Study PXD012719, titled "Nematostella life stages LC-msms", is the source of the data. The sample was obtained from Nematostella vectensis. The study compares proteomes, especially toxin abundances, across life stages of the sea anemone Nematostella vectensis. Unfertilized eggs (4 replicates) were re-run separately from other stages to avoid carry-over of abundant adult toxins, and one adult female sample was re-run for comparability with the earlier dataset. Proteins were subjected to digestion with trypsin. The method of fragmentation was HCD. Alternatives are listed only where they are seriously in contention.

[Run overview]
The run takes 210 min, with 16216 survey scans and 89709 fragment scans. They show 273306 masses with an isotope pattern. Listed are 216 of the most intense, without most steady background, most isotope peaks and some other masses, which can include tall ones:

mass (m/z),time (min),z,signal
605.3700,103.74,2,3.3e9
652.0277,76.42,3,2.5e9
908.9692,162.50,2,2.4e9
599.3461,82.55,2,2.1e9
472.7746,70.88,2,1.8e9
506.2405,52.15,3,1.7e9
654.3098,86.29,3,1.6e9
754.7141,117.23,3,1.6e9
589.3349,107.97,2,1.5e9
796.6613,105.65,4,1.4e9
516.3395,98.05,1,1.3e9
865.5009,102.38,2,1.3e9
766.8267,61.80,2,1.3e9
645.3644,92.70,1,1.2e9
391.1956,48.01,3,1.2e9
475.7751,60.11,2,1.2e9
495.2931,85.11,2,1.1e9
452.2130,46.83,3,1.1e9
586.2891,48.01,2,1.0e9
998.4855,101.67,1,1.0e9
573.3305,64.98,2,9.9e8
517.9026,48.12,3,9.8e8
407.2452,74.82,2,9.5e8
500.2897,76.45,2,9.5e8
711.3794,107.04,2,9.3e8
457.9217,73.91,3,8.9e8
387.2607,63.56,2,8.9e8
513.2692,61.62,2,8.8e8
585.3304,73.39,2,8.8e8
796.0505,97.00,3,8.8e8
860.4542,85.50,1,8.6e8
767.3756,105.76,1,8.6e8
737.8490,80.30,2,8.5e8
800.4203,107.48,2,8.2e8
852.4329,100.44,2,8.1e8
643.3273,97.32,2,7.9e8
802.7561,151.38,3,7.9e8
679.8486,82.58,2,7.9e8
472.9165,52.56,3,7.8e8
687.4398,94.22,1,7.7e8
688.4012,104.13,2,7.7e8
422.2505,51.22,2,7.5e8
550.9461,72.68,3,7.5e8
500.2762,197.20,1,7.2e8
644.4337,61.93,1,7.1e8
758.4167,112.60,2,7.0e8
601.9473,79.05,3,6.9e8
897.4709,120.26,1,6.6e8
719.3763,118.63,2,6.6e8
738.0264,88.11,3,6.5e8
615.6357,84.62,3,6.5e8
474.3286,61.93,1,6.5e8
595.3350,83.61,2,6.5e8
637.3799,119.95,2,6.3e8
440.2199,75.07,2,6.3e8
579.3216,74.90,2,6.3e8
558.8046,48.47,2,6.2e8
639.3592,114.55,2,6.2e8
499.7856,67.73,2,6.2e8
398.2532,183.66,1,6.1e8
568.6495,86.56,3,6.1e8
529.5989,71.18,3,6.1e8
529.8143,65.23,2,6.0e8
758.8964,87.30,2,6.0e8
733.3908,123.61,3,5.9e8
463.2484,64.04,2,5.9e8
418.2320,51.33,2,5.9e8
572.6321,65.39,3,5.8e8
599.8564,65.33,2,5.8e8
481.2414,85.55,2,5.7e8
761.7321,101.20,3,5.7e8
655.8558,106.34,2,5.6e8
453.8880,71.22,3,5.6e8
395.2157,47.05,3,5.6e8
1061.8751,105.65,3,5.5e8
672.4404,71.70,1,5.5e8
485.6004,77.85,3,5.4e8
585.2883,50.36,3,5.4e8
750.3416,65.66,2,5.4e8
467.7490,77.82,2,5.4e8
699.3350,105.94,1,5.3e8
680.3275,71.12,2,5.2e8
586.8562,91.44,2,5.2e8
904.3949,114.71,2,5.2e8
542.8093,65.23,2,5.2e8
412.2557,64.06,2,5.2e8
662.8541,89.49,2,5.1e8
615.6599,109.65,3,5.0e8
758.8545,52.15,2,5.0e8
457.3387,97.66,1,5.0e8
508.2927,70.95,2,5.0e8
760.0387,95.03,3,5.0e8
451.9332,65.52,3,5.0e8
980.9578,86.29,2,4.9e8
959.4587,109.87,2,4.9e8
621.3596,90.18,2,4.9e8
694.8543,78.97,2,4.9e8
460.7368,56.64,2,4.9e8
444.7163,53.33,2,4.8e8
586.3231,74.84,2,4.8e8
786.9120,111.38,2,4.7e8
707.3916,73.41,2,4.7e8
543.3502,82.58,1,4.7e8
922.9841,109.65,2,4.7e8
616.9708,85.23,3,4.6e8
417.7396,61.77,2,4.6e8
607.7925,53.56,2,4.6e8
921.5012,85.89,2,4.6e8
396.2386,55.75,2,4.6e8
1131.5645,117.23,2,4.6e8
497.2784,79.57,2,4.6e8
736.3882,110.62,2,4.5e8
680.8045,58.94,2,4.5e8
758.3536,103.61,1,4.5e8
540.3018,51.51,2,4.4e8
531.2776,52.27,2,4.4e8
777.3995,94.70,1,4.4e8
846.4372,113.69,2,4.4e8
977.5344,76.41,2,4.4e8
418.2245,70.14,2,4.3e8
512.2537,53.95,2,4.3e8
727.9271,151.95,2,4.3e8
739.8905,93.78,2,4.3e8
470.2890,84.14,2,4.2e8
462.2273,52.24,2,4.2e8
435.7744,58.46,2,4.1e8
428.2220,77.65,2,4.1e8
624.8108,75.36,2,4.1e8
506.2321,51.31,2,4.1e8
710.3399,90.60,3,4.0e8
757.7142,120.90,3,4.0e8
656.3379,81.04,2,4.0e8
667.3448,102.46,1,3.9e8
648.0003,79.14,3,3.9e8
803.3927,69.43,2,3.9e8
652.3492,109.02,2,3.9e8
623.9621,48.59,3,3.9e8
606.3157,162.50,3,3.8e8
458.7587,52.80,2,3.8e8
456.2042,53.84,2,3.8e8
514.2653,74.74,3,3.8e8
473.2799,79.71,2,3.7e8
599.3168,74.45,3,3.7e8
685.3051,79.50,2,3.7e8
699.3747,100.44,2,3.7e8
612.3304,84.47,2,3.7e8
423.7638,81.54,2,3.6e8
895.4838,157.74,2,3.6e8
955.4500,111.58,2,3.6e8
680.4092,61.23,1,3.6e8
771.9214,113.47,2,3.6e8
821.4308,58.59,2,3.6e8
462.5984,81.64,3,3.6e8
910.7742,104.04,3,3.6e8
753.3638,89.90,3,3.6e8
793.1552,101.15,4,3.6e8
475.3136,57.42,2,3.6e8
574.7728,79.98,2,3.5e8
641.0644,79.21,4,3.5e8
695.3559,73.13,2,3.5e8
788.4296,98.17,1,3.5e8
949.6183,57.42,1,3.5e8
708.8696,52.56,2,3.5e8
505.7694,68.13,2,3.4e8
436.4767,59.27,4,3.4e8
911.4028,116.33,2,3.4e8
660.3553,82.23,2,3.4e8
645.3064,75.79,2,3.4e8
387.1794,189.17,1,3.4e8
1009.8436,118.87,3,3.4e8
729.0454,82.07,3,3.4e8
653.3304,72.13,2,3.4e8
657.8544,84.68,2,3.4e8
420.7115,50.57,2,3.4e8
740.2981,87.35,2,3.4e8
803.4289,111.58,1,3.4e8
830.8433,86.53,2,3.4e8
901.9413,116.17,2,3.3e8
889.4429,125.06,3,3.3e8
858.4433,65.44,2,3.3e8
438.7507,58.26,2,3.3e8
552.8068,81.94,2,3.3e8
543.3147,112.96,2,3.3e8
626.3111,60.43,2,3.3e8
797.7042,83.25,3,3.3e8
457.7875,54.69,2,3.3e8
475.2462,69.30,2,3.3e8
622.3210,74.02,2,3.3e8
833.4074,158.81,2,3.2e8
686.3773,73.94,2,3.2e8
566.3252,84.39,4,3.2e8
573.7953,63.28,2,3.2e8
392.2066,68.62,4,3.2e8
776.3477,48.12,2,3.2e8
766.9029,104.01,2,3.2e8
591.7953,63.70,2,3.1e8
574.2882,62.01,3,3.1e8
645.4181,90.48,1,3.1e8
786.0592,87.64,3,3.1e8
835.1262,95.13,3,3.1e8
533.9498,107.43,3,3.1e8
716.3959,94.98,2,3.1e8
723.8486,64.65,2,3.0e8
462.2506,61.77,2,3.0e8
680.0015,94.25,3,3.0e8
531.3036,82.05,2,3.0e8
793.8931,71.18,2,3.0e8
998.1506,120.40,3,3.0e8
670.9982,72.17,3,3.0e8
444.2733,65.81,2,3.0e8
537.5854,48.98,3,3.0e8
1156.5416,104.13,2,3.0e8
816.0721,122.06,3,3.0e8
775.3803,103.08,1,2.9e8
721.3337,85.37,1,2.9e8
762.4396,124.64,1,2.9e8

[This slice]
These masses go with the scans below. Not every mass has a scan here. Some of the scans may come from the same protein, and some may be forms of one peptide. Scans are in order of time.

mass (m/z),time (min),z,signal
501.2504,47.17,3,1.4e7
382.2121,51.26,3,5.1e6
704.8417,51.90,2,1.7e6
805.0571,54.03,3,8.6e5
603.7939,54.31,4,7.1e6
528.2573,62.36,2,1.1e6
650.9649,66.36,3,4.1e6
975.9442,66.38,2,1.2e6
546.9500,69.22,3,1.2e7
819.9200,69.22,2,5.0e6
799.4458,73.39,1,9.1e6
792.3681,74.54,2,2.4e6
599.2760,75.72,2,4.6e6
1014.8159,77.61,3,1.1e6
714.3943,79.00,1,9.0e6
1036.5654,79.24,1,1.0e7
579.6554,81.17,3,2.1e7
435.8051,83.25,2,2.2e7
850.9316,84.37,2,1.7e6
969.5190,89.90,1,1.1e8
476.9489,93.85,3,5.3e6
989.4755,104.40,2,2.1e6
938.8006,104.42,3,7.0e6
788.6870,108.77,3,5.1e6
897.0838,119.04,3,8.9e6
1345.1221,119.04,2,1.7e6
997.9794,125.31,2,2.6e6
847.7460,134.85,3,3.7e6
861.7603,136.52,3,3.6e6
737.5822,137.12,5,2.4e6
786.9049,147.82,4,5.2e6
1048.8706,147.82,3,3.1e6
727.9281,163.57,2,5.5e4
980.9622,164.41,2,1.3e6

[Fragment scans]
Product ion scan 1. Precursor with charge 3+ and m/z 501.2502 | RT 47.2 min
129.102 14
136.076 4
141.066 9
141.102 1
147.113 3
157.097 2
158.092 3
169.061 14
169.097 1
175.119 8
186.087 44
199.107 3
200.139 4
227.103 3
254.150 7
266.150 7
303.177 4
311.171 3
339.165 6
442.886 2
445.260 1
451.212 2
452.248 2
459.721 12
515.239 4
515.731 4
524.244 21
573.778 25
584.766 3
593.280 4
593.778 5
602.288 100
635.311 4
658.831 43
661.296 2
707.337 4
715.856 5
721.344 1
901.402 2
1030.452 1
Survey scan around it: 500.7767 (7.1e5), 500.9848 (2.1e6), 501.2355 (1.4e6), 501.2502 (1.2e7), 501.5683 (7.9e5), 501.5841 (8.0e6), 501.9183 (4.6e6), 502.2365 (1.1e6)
Annotated peaks: no assignments
Top candidate: none found

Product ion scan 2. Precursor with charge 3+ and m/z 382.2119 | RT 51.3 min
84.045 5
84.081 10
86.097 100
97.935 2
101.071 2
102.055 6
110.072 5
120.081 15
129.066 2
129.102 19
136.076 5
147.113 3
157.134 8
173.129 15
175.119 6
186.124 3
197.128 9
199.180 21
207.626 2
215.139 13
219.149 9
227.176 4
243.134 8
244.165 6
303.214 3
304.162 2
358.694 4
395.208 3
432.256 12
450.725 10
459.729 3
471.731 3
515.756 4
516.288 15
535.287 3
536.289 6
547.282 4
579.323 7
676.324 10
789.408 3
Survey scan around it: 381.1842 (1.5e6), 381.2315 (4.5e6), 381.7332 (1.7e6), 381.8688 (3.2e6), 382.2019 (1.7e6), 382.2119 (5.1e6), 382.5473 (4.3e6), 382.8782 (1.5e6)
Annotated peaks: 84.045 -> imm E-H2O, 84.081 -> imm K-NH3, 86.097 -> imm L/I, 102.055 -> imm E, 129.102 -> y1-H2O, 147.113 -> y1, 199.180 -> a2, 207.626 -> y3-H2O++, 215.139 -> IE-CO internal, 227.176 -> b2, 243.134 -> IE internal, 303.214 -> y2, 395.208 -> y6++, 432.256 -> y3, 450.725 -> y7-H2O++, 459.729 -> y7++, 547.282 -> y4, 676.324 -> y5, 789.408 -> y6
Top candidate: LIEIEDERK, probability 0.99

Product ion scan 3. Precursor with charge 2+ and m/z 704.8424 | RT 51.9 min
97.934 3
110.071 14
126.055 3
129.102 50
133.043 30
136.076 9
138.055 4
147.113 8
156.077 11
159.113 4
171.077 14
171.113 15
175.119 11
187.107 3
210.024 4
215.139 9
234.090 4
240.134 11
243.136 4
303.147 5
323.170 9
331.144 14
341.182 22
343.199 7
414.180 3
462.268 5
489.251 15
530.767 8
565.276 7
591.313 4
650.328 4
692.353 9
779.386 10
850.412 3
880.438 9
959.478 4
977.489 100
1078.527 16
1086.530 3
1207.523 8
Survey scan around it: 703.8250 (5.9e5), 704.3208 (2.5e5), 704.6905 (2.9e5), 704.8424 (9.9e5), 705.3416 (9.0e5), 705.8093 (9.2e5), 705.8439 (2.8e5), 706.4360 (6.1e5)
Annotated peaks: 133.043 -> imm C(cam), 171.113 -> b2, 175.119 -> y1, 303.147 -> a3, 331.144 -> b3, 414.180 -> b4-H2O, 462.268 -> y4, 489.251 -> y9++, 530.767 -> y10-H2O++, 591.313 -> y5, 692.353 -> y6, 779.386 -> y7, 880.438 -> y8, 959.478 -> y9-H2O, 977.489 -> y9, 1078.527 -> y10
Top candidate: LGC[Carbamidomethyl]TPTSTESSIR, probability 0.99

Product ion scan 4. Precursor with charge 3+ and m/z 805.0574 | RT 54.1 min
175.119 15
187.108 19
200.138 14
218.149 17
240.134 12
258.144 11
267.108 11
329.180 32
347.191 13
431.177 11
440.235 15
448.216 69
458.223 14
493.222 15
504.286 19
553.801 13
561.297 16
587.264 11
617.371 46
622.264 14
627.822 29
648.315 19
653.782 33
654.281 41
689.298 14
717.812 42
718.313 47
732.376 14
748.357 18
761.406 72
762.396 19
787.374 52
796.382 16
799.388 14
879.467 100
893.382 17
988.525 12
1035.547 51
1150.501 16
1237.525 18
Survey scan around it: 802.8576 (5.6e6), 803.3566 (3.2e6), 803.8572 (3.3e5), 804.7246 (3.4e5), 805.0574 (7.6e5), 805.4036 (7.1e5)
Annotated peaks: 175.119 -> y1, 187.108 -> SV internal, 267.108 -> EH internal, 440.235 -> y7++, 504.286 -> y4, 553.801 -> y10++, 587.264 -> b12-H2O++, 617.371 -> y5, 653.782 -> b13++, 654.281 -> b13++ isotope, 689.298 -> b14++, 717.812 -> b15++, 718.313 -> b7, 799.388 -> b8-H2O, 879.467 -> y7, 1035.547 -> y9
Top candidate: GIHGEHSVSTGEDAGVFDISNKR via the M+1 peak, probability 0.90

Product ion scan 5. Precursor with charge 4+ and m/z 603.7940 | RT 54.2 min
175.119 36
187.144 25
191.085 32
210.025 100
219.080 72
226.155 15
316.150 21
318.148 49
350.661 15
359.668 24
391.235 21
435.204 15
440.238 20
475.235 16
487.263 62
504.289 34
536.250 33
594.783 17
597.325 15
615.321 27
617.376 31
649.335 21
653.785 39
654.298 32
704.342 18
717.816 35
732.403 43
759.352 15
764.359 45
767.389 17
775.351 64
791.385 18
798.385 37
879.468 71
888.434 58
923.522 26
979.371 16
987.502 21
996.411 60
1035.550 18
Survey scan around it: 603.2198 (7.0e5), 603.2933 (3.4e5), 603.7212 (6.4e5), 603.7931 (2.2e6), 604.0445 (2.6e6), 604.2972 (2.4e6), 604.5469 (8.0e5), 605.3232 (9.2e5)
Annotated peaks: 175.119 -> y1, 316.150 -> b6++, 350.661 -> b7-H2O++, 359.668 -> b7++, 440.238 -> y7++, 487.263 -> y4-NH3, 504.289 -> y4, 617.376 -> y5, 653.785 -> b13++, 704.342 -> y13++, 717.816 -> b15++, 732.403 -> y6, 798.385 -> y15++, 879.468 -> y7, 1035.550 -> y9
Top candidate: GIHGEHSVSTGEDAGVFDISNKR, probability 0.99

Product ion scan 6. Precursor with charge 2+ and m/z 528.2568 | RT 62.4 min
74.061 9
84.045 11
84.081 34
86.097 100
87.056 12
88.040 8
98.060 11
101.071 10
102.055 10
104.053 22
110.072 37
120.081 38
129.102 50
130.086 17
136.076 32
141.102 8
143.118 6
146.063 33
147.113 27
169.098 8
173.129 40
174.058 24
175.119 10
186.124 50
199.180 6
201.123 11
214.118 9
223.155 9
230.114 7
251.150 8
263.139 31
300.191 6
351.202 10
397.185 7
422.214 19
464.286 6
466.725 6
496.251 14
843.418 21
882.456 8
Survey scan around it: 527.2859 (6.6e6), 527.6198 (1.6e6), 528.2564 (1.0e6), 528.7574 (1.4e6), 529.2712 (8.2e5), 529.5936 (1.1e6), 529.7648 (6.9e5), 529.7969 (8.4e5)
Annotated peaks: 84.045 -> imm E-H2O, 84.081 -> imm K-NH3, 86.097 -> imm L/I, 88.040 -> imm D, 102.055 -> imm E, 104.053 -> imm M, 129.102 -> y1-H2O, 130.086 -> y1-NH3, 136.076 -> imm Y, 146.063 -> a1, 147.113 -> y1, 174.058 -> b1, 882.456 -> y7
Top candidate: [Acetyl]-MDSEYLKK, probability 0.90

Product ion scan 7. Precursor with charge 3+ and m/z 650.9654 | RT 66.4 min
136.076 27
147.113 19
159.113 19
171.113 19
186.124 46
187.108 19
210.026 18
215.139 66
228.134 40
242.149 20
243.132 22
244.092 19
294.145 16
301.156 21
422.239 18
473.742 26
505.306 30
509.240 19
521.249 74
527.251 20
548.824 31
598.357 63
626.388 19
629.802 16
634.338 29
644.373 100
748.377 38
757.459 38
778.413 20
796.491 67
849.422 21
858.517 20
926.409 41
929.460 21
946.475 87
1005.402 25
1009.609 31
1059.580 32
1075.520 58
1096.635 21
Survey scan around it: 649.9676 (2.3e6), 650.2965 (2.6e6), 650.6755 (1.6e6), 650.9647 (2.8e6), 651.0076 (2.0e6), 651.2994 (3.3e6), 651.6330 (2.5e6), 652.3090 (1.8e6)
Annotated peaks: 136.076 -> imm Y, 473.742 -> y9++, 521.249 -> y5, 634.338 -> y6, 748.377 -> y7, 849.422 -> y8, 929.460 -> y9-NH3, 946.475 -> y9, 1005.402 -> b9
Top candidate: ETHGYLSGC[Carbamidomethyl]PTNLGTGMR, probability 0.90

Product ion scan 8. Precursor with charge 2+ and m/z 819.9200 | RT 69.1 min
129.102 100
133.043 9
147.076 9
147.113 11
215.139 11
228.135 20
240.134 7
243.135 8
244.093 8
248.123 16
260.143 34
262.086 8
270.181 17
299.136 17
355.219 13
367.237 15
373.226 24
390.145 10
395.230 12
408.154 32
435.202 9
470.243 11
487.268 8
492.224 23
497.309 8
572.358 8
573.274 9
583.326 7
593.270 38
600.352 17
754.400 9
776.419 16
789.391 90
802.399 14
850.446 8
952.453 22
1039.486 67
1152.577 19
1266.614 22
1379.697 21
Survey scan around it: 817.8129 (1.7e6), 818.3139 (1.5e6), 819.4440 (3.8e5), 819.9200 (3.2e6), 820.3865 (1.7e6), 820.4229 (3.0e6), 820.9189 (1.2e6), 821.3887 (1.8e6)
Annotated peaks: 129.102 -> y1-H2O, 133.043 -> imm C(cam), 147.113 -> y1, 228.135 -> LN internal, 260.143 -> b2, 355.219 -> b3-H2O, 373.226 -> b3, 435.202 -> y3, 470.243 -> b4-NH3, 487.268 -> b4, 492.224 -> y4, 572.358 -> a5, 583.326 -> b5-NH3, 593.270 -> y5, 600.352 -> b5, 754.400 -> y13++, 789.391 -> y7, 850.446 -> b7, 952.453 -> y8, 1039.486 -> y9, 1152.577 -> y10, 1266.614 -> y11, 1379.697 -> y12
Top candidate: MKLNISYPVTGC[Carbamidomethyl]QK, probability 0.99

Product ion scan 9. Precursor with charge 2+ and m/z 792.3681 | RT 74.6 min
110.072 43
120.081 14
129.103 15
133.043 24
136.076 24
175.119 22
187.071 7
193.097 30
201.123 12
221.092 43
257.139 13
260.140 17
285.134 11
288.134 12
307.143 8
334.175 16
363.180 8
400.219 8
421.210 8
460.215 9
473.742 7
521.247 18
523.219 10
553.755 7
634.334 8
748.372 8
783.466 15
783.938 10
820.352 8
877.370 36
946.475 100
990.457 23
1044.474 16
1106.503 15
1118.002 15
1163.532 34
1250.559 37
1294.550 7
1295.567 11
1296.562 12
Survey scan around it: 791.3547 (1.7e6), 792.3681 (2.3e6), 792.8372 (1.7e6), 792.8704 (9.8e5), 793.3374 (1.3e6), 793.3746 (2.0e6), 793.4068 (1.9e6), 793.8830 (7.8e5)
Relative to scan 7, the neutral mass is about 367.15 Da lighter. The peaks in common include scan 7's y5, y6, y7, y9 and y9++.
Annotated peaks: 133.043 -> imm C(cam), 136.076 -> imm Y, 175.119 -> y1, 193.097 -> a2, 201.123 -> LS internal, 221.092 -> b2, 334.175 -> b3, 363.180 -> y3, 421.210 -> b4, 460.215 -> b5-H2O, 473.742 -> y9++, 521.247 -> y5, 553.755 -> y10++, 634.334 -> y6, 748.372 -> y7, 946.475 -> y9, 1106.503 -> y10, 1163.532 -> y11, 1250.559 -> y12
Top candidate: GYLSGC[Carbamidomethyl]PTNLGTGMR, probability 0.99

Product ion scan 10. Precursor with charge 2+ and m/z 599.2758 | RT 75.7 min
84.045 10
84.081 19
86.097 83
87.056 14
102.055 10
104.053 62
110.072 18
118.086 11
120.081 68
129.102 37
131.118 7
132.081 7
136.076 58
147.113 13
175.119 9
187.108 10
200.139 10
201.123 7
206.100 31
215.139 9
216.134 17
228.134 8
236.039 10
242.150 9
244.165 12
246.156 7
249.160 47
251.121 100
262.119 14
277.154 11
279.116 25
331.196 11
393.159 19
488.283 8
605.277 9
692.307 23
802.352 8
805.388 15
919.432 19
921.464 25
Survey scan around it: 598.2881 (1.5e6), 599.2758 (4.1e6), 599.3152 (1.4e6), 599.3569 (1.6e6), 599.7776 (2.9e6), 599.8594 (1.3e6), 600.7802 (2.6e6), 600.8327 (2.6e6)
Annotated peaks: 84.045 -> imm E-H2O, 84.081 -> imm K-NH3, 86.097 -> imm L/I, 87.056 -> imm N, 102.055 -> imm E, 104.053 -> imm M, 118.086 -> y1, 120.081 -> imm F, 200.139 -> NL-CO internal, 201.123 -> LS internal, 216.134 -> SK internal, 228.134 -> NL internal, 251.121 -> a2, 262.119 -> FN internal, 279.116 -> b2, 393.159 -> b3, 605.277 -> y5, 692.307 -> y6, 805.388 -> y7, 919.432 -> y8
Top candidate: MFNLSKEDDV, probability 0.99

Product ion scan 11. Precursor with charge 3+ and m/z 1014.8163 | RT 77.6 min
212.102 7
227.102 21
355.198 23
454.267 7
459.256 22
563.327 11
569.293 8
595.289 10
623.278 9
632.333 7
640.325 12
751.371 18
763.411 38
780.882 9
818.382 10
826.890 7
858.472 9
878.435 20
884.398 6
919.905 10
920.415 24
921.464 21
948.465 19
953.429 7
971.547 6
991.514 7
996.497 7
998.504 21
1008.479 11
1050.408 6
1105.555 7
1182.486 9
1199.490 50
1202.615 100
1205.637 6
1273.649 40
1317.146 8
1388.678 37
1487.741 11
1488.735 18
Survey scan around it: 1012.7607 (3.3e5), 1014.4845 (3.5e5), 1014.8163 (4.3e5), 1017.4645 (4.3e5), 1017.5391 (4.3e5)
Annotated peaks: 212.102 -> PN internal, 227.102 -> PE internal, 355.198 -> PEK internal, 454.267 -> PEKV internal, 563.327 -> y5, 569.293 -> PEKVD internal, 623.278 -> b5, 640.325 -> PEKVDA internal, 751.371 -> b6, 763.411 -> y7, 818.382 -> b14-NH3++, 826.890 -> b14++, 878.435 -> y8, 884.398 -> b15++, 919.905 -> b16++, 920.415 -> b16++ isotope, 921.464 -> y17++, 953.429 -> b8, 991.514 -> y9, 1008.479 -> precursor-NH3+++, 1105.555 -> y10, 1182.486 -> b10-NH3, 1199.490 -> b10, 1202.615 -> y11, 1273.649 -> y12, 1388.678 -> y13, 1487.741 -> y14, 1488.735 -> y14 isotope
Top candidate: LEENHKSDMDPEKVDAPNLDAEGAFIR via the M+2 peak, probability 0.99

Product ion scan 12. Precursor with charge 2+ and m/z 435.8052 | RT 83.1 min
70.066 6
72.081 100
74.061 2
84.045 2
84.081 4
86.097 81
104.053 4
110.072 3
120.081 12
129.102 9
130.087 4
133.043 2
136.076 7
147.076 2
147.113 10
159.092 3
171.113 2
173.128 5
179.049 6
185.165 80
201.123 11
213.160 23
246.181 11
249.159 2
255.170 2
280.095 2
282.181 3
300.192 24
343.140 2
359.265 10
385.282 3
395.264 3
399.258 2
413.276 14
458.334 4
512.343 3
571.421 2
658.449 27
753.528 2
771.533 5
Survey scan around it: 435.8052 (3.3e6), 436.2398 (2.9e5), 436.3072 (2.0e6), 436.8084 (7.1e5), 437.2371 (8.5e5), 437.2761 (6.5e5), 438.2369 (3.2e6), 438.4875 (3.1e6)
Annotated peaks: 72.081 -> imm V, 84.081 -> imm K-NH3, 86.097 -> imm L/I, 129.102 -> y1-H2O, 130.087 -> y1-NH3, 147.113 -> y1, 173.128 -> LS-CO internal, 185.165 -> a2, 201.123 -> LS internal, 213.160 -> b2, 246.181 -> y2, 282.181 -> b3-H2O, 300.192 -> b3, 359.265 -> y3, 385.282 -> a4, 395.264 -> b4-H2O, 413.276 -> b4, 458.334 -> y4, 512.343 -> b5, 571.421 -> y5, 658.449 -> y6, 753.528 -> y7-H2O, 771.533 -> y7
Top candidate: VLSLVIVK, probability 0.99

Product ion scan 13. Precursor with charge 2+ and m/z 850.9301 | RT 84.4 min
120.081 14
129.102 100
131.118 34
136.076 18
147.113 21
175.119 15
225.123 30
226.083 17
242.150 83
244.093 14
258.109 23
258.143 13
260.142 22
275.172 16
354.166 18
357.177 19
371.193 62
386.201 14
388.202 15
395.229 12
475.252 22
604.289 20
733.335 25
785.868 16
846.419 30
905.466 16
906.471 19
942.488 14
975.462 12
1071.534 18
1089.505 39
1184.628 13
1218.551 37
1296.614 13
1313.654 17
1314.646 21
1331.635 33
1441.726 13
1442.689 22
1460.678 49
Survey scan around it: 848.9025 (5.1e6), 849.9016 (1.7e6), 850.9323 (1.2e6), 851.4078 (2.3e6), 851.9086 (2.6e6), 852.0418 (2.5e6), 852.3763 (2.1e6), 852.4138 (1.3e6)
Annotated peaks: 120.081 -> imm F, 129.102 -> y1-H2O, 136.076 -> imm Y, 147.113 -> y1, 260.142 -> b2, 371.193 -> QEL internal, 386.201 -> KQE internal, 388.202 -> b3, 395.229 -> y3, 942.488 -> y8, 1071.534 -> y9, 1184.628 -> y10, 1313.654 -> y11, 1441.726 -> y12
Top candidate: MKQELEAEYLATFK, probability 0.99

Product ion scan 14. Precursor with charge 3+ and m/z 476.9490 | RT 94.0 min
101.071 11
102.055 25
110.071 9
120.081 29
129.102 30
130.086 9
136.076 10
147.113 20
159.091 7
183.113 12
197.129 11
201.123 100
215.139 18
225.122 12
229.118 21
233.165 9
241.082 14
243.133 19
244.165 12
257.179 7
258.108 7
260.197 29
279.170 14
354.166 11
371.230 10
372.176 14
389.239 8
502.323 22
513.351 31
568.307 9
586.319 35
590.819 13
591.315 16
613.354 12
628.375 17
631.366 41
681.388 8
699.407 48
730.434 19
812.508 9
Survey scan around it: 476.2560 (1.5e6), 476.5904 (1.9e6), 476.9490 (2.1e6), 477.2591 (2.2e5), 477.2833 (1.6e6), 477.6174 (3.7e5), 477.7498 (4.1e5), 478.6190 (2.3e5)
Annotated peaks: 102.055 -> imm E, 129.102 -> y1-H2O, 130.086 -> y1-NH3, 147.113 -> y1, 260.197 -> y2, 354.166 -> ELE-H2O internal, 371.230 -> y3-H2O, 372.176 -> ELE internal, 389.239 -> y3, 502.323 -> y4, 568.307 -> b5-H2O, 586.319 -> b5, 613.354 -> y5-H2O, 631.366 -> y5, 681.388 -> b6-H2O, 699.407 -> b6, 730.434 -> y6
Top candidate: KNLTELVELELK, probability 0.99

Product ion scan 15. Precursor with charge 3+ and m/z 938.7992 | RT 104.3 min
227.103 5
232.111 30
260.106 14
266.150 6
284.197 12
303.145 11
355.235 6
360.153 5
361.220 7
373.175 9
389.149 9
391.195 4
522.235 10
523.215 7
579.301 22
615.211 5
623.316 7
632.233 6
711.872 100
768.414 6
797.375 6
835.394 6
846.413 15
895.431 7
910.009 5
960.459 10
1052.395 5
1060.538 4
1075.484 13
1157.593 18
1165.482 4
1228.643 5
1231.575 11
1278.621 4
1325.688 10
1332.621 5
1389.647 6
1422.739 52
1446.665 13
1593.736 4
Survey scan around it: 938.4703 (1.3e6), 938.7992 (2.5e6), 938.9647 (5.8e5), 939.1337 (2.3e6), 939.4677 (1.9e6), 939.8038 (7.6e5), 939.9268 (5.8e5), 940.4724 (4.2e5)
Annotated peaks: 232.111 -> a2, 260.106 -> b2, 266.150 -> PPA internal, 284.197 -> GII internal, 355.235 -> AGII internal, 360.153 -> PDF internal, 361.220 -> y3, 389.149 -> b3, 579.301 -> y10++, 615.211 -> b5-NH3, 623.316 -> y5, 632.233 -> b5, 711.872 -> y13++, 768.414 -> y14++, 835.394 -> y7, 910.009 -> y17++, 1052.395 -> b9, 1060.538 -> y9, 1157.593 -> y10, 1165.482 -> b10, 1228.643 -> y11, 1325.688 -> y12, 1422.739 -> y13
Top candidate: C[Carbamidomethyl]VENEEYAGIIIPPAPPKPDFDVSR via the M+1 peak, probability 0.99

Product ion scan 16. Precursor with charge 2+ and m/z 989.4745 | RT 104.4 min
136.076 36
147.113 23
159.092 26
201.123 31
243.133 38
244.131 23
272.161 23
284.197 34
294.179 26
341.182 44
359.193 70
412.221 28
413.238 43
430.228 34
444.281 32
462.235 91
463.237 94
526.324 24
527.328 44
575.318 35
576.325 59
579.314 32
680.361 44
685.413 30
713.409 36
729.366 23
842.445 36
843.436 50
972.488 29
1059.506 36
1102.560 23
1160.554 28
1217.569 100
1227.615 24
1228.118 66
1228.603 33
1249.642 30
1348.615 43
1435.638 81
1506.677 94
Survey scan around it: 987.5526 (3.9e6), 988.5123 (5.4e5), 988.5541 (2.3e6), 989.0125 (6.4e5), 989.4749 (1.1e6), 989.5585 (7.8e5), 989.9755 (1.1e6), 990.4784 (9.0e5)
Annotated peaks: 136.076 -> imm Y, 201.123 -> b2, 244.131 -> DK internal, 272.161 -> TGI internal, 294.179 -> y2, 341.182 -> b4-H2O, 359.193 -> b4, 579.314 -> y5, 680.361 -> y6, 843.436 -> y7, 1059.506 -> y9, 1160.554 -> y10, 1217.569 -> y11, 1348.615 -> y12, 1435.638 -> y13, 1506.677 -> y14
Top candidate: ISTGIASMGTSEYTGLDKF, probability 0.99

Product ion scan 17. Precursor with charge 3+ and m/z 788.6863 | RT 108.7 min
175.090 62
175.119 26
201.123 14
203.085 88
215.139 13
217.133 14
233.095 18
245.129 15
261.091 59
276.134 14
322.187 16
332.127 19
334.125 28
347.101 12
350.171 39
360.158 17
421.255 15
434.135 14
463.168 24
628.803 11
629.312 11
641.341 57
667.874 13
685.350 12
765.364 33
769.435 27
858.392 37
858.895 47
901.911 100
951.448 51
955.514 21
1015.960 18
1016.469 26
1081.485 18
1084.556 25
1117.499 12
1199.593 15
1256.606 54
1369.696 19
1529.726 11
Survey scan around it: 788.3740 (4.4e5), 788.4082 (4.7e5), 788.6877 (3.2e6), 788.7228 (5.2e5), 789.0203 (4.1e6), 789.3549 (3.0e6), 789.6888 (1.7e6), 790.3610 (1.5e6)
Annotated peaks: 175.090 -> a2, 175.119 -> y1, 203.085 -> b2, 233.095 -> ME-CO internal, 261.091 -> ME internal, 322.187 -> y2, 332.127 -> AME internal, 334.125 -> b3, 347.101 -> GEC[Carbamidomethyl] internal, 360.158 -> MEV internal, 421.255 -> y3, 434.135 -> SGEC[Carbamidomethyl] internal, 463.168 -> b4, 628.803 -> y10++, 641.341 -> y5, 685.350 -> y11++, 765.364 -> y12++, 769.435 -> y6, 858.392 -> y14++, 858.895 -> y14++ isotope, 901.911 -> y15++, 951.448 -> y16++, 955.514 -> y7, 1015.960 -> y17++, 1016.469 -> y17++ isotope, 1081.485 -> y18++, 1084.556 -> y8, 1199.593 -> y9, 1256.606 -> y10, 1369.696 -> y11, 1529.726 -> y12
Top candidate: MAMEVSGEC[Carbamidomethyl]LGDEWKGYVFR, probability 0.99

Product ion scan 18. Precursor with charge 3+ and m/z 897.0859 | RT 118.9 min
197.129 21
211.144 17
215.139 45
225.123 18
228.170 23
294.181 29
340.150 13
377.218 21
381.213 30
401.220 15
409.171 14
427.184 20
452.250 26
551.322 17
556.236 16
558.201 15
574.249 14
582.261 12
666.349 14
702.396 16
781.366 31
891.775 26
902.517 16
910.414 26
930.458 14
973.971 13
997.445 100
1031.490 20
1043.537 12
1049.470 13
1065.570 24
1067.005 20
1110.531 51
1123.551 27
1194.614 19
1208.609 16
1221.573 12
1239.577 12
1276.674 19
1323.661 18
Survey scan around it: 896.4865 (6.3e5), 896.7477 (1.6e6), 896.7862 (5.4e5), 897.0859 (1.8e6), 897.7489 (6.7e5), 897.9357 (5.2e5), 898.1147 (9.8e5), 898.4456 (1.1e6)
Annotated peaks: 215.139 -> a2, 225.123 -> b2-H2O, 294.181 -> y2, 340.150 -> b3-H2O, 381.213 -> y3, 427.184 -> b4-H2O, 452.250 -> y4, 551.322 -> y5, 574.249 -> b5-H2O, 666.349 -> y6, 781.366 -> y7, 910.414 -> y8, 930.458 -> b8-H2O, 997.445 -> y9, 1043.537 -> b9-H2O, 1110.531 -> y10, 1221.573 -> b10, 1239.577 -> y11
Top candidate: ELDSFIKDIC[Carbamidomethyl]NNELSEDDVASFK via the M+1 peak, probability 0.95

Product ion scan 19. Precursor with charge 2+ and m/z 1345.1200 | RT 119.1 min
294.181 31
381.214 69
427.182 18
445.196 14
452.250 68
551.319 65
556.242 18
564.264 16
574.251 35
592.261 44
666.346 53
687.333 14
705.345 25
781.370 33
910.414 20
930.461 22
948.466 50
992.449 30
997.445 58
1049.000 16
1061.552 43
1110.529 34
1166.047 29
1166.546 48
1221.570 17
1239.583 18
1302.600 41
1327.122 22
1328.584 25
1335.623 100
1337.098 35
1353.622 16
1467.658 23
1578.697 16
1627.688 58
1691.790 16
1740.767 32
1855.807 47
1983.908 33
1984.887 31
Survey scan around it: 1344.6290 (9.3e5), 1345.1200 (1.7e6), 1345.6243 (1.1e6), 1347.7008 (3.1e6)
Annotated peaks: 294.181 -> y2, 381.214 -> y3, 427.182 -> b4-H2O, 445.196 -> b4, 452.250 -> y4, 551.319 -> y5, 564.264 -> a5, 574.251 -> b5-H2O, 592.261 -> b5, 666.346 -> y6, 687.333 -> b6-H2O, 705.345 -> b6, 781.370 -> y7, 910.414 -> y8, 930.461 -> b8-H2O, 948.466 -> b8, 992.449 -> y17++, 997.445 -> y9, 1049.000 -> y18++, 1061.552 -> b9, 1110.529 -> y10, 1166.047 -> y20++, 1166.546 -> y20++ isotope, 1221.570 -> b10, 1239.583 -> y11, 1335.623 -> b11, 1353.622 -> y12, 1467.658 -> y13, 1578.697 -> b13, 1627.688 -> y14, 1691.790 -> b14, 1740.767 -> y15, 1855.807 -> y16, 1983.908 -> y17
Top candidate: ELDSFIKDIC[Carbamidomethyl]NNELSEDDVASFK via the M+1 peak, probability 0.99

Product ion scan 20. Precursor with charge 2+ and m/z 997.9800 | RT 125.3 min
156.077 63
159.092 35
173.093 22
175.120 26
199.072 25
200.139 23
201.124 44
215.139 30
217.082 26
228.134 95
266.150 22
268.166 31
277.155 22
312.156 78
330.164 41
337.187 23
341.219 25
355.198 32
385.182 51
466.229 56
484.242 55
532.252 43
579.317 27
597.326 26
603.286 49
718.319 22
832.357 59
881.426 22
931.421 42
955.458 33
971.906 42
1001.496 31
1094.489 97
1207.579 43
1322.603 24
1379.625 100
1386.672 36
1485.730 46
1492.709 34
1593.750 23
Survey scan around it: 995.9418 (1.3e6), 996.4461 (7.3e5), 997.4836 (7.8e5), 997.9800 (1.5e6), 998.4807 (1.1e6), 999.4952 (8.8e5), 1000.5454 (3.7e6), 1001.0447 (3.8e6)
Annotated peaks: no assignments
Top candidate: none found

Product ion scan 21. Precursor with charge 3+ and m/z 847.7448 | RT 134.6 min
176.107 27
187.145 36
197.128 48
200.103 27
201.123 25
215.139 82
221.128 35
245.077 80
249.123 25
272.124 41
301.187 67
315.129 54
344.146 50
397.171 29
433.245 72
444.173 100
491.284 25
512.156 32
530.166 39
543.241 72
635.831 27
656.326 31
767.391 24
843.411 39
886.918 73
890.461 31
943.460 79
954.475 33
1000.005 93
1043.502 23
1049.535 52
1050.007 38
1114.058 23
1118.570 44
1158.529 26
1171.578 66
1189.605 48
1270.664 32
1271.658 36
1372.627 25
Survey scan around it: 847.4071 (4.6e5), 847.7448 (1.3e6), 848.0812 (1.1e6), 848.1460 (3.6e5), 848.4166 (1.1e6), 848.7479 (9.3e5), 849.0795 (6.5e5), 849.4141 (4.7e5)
Annotated peaks: 200.103 -> b2, 201.123 -> LS internal, 245.077 -> DE internal, 315.129 -> b3, 344.146 -> VDE internal, 444.173 -> b4, 491.284 -> y4, 543.241 -> b5, 656.326 -> b6, 767.391 -> y6, 843.411 -> y14++, 886.918 -> y15++, 943.460 -> y16++, 1000.005 -> y17++, 1043.502 -> y8, 1049.535 -> y18++, 1114.058 -> y19++, 1158.529 -> y9, 1171.578 -> y20++, 1372.627 -> y11
Top candidate: [Carbamyl]-GVDEVLLSGQKDVDEFFESEKK, probability 0.80

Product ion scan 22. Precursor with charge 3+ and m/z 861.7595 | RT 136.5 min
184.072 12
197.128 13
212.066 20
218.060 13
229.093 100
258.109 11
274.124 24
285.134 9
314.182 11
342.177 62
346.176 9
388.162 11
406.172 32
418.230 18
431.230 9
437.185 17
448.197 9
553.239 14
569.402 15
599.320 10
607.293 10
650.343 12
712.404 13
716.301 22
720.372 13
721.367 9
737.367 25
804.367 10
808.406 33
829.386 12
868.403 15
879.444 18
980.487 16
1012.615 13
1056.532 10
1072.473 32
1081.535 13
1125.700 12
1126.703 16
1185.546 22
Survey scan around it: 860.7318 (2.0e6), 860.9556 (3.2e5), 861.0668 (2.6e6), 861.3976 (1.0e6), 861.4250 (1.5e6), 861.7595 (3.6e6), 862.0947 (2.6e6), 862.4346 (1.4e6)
Annotated peaks: no assignments
Top candidate: no peptide assigned
Several fragments fit a peptide of similar m/z: LC[Carbamidomethyl]YVALDFEQEMTTAASSSSLEK [z=3] - 274.124 -> b2, 437.185 -> b3, 607.293 -> b5, 720.372 -> b6, 737.367 -> y7, 808.406 -> y8, 879.444 -> y9, 980.487 -> y10, 1081.535 -> y11

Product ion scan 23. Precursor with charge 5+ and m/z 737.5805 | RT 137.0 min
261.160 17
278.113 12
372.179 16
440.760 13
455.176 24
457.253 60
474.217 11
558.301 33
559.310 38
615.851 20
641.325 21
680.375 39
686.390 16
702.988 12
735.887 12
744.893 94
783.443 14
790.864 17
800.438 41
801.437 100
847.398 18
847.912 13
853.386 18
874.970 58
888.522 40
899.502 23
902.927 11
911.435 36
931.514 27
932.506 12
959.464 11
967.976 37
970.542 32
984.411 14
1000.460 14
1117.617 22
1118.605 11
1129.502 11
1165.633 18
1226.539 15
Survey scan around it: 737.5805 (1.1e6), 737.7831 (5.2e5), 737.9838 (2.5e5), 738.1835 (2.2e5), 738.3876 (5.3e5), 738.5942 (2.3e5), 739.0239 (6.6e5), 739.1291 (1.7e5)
Annotated peaks: 261.160 -> FL internal, 278.113 -> b2, 372.179 -> LEE internal, 457.253 -> y4, 558.301 -> y5, 559.310 -> y10++, 615.851 -> y11++, 680.375 -> y12++, 686.390 -> y6, 735.887 -> y13-H2O++, 744.893 -> y13++, 790.864 -> b14++, 800.438 -> y7, 801.437 -> y14++, 847.398 -> b15++, 874.970 -> y15++, 899.502 -> y8, 902.927 -> b16-NH3++, 911.435 -> b16++, 931.514 -> y16++, 959.464 -> b17-NH3++, 967.976 -> b17++, 970.542 -> y9, 984.411 -> b9, 1117.617 -> y10, 1226.539 -> b11
Top candidate: NYDKDGSGFLEKPELQLFLEELFAVNKTPGQR via the M+1 peak, probability 0.99

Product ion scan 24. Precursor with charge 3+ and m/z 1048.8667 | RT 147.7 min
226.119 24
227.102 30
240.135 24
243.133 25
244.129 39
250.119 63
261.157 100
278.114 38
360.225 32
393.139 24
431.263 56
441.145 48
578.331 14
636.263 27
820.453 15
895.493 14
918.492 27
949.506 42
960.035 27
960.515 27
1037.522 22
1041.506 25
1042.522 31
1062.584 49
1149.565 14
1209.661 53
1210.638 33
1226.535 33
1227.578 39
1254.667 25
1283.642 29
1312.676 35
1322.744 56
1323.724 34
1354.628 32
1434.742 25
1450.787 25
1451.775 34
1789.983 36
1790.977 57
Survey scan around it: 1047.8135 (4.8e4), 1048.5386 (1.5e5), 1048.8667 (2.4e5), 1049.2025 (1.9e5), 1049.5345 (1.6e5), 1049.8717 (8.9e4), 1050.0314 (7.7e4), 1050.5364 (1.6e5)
Annotated peaks: 227.102 -> PE internal, 243.133 -> LE internal, 244.129 -> y2-NH3, 250.119 -> a2, 261.157 -> y2, 278.114 -> b2, 360.225 -> y3, 393.139 -> b3, 431.263 -> y4, 578.331 -> y5, 636.263 -> b5, 820.453 -> y7, 895.493 -> y15++, 949.506 -> y8, 1041.506 -> b18++, 1042.522 -> precursor-H2O+++, 1062.584 -> y9, 1209.661 -> y10, 1226.535 -> b11, 1254.667 -> y22++, 1283.642 -> b22++, 1322.744 -> y11, 1354.628 -> b12, 1450.787 -> y12, 1789.983 -> y15, 1790.977 -> y15 isotope
Top candidate: NYDKDGSGFLEKPELQLFLEELFAVNK via the M+1 peak, probability 0.98

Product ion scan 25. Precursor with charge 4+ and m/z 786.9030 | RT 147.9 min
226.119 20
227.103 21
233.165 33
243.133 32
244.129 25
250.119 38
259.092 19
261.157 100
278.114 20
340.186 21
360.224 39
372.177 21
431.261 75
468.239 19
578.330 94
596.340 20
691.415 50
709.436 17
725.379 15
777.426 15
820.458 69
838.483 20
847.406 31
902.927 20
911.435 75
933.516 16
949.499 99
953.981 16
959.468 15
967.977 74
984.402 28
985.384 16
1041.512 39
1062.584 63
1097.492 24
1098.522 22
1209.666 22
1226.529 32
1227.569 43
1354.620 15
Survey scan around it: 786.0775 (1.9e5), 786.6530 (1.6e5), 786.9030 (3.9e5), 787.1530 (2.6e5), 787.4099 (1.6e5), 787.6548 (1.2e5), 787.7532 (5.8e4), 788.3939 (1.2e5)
Annotated peaks: 227.103 -> PE internal, 243.133 -> LE internal, 244.129 -> y2-NH3, 250.119 -> a2, 259.092 -> EE internal, 261.157 -> y2, 278.114 -> b2, 340.186 -> PEL internal, 360.224 -> y3, 372.177 -> LEE internal, 431.261 -> y4, 578.330 -> y5, 691.415 -> y6, 820.458 -> y7, 847.406 -> b15++, 902.927 -> b16-NH3++, 911.435 -> b16++, 949.499 -> y8, 959.468 -> b17-NH3++, 967.977 -> b17++, 984.402 -> b9, 1041.512 -> b18++, 1062.584 -> y9, 1097.492 -> b10, 1226.529 -> b11, 1354.620 -> b12
Top candidate: NYDKDGSGFLEKPELQLFLEELFAVNK via the M+1 peak, probability 0.99

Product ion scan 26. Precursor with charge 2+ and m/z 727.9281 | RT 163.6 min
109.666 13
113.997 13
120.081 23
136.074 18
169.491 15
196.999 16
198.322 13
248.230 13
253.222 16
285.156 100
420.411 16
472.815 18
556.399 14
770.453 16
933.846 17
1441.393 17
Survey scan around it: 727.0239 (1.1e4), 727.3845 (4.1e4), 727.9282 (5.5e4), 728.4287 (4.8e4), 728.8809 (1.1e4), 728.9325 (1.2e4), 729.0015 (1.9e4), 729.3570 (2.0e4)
Annotated peaks: no assignments
Top candidate: no reliable match

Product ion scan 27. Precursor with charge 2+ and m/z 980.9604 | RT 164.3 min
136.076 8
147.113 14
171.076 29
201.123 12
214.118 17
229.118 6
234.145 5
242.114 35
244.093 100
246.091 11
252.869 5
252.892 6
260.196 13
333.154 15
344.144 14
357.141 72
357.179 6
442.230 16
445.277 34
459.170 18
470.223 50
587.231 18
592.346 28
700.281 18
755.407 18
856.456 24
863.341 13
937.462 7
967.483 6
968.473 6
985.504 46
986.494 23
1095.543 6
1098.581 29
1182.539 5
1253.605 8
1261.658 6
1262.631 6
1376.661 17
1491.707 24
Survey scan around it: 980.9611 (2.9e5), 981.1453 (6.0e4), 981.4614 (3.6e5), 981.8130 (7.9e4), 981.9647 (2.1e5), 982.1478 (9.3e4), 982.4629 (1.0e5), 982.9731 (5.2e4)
Annotated peaks: 136.076 -> imm Y, 147.113 -> y1, 171.076 -> b2, 201.123 -> DI-CO internal, 214.118 -> a3, 229.118 -> DI internal, 242.114 -> b3, 244.093 -> GAD internal, 260.196 -> y2, 333.154 -> FGQ internal, 344.144 -> DID internal, 357.141 -> b4, 357.179 -> GADI internal, 442.230 -> a5, 445.277 -> y4, 459.170 -> DIDD internal, 470.223 -> b5, 592.346 -> y5, 700.281 -> b7, 755.407 -> y6, 856.456 -> y7, 863.341 -> b8, 967.483 -> y8-H2O, 968.473 -> y8-NH3, 985.504 -> y8, 1098.581 -> y9, 1376.661 -> y11, 1491.707 -> y12
Top candidate: [Acetyl]-AGADIDDYIETYFGQIK, probability 0.99

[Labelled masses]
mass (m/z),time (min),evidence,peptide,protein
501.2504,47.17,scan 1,unknown,-
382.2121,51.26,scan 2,LIEIEDERK,40S ribosomal protein S6 (A7SGC3)
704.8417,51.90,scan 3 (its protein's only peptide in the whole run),LGC[Carbamidomethyl]TPTSTESSIR,Protein kinase C (A7SL27) (rests on one peptide)
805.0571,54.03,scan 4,GIHGEHSVSTGEDAGVFDISNKR via the M+1 peak,Three-domain arginine kinase (I0FXI8)
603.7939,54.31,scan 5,GIHGEHSVSTGEDAGVFDISNKR,Three-domain arginine kinase (I0FXI8)
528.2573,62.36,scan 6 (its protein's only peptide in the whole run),[Acetyl]-MDSEYLKK,DPY30 domain-containing protein 1 (A7RSS0) (rests on one peptide)
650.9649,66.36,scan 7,ETHGYLSGC[Carbamidomethyl]PTNLGTGMR,Three-domain arginine kinase (I0FXI8)
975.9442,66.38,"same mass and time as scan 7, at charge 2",ETHGYLSGC[Carbamidomethyl]PTNLGTGMR,Three-domain arginine kinase (I0FXI8)
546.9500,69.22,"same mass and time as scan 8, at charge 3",MKLNISYPVTGC[Carbamidomethyl]QK,40S ribosomal protein S6 (A7SGC3)
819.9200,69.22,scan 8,MKLNISYPVTGC[Carbamidomethyl]QK,40S ribosomal protein S6 (A7SGC3)
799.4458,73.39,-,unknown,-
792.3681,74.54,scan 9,GYLSGC[Carbamidomethyl]PTNLGTGMR,Three-domain arginine kinase (I0FXI8)
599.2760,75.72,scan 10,MFNLSKEDDV,40S ribosomal protein S6 (A7SGC3)
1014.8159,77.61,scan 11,LEENHKSDMDPEKVDAPNLDAEGAFIR via the M+2 peak,Three-domain arginine kinase (I0FXI8)
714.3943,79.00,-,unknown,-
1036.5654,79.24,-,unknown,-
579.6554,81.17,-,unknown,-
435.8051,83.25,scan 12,VLSLVIVK,40S ribosomal protein S6 (A7SGC3)
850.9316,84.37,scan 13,MKQELEAEYLATFK,Sorting nexin (A7RP73)
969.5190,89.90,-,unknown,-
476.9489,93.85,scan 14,KNLTELVELELK,Sorting nexin (A7RP73)
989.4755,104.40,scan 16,ISTGIASMGTSEYTGLDKF,Sorting nexin (A7RP73)
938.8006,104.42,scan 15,C[Carbamidomethyl]VENEEYAGIIIPPAPPKPDFDVSR via the M+1 peak,Sorting nexin (A7RP73)
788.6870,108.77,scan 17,MAMEVSGEC[Carbamidomethyl]LGDEWKGYVFR,40S ribosomal protein S6 (A7SGC3)
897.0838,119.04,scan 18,ELDSFIKDIC[Carbamidomethyl]NNELSEDDVASFK via the M+1 peak,EF-hand domain-containing protein (A7RRJ6)
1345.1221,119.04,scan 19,ELDSFIKDIC[Carbamidomethyl]NNELSEDDVASFK via the M+1 peak,EF-hand domain-containing protein (A7RRJ6)
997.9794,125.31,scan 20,unknown,-
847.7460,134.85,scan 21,[Carbamyl]-GVDEVLLSGQKDVDEFFESEKK (uncertain),"Sorting nexin (A7RP73), if the peptide is right"
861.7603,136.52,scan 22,unknown,-
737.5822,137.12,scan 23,NYDKDGSGFLEKPELQLFLEELFAVNKTPGQR via the M+1 peak,EF-hand domain-containing protein (A7RRJ6)
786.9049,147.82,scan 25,NYDKDGSGFLEKPELQLFLEELFAVNK via the M+1 peak,EF-hand domain-containing protein (A7RRJ6)
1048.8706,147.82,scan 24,NYDKDGSGFLEKPELQLFLEELFAVNK via the M+1 peak,EF-hand domain-containing protein (A7RRJ6)
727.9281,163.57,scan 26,unknown,-
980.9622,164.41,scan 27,[Acetyl]-AGADIDDYIETYFGQIK,EF-hand domain-containing protein (A7RRJ6)

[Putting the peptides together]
- Scans 2, 8, 10, 12 and 17: 5 peptides of 40S ribosomal protein S6 (NEMVEDRAFT_v1g245093, A7SGC3). These scans cover residues 1-23, 32-51, 108-115 and 144-153 of its 245 residues.
- Scans 4, 5, 7, 9 and 11: 4 peptides of Three-domain arginine kinase (I0FXI8). These scans cover residues 819-845, 987-1004 and 1033-1055 of its 1081 residues.
- Scans 13, 14, 15 and 16: 4 peptides of Sorting nexin (NEMVEDRAFT_v1g161158, A7RP73). These scans cover residues 68-92, 113-126, 236-254 and 361-372 of its 391 residues. Scan 21 may belong here too.
- Scans 18, 19, 23, 24, 25 and 27: 4 peptides of EF-hand domain-containing protein (NEMVEDRAFT_v1g240186, A7RRJ6). These scans cover residues 2-18, 40-62 and 113-144 of its 266 residues.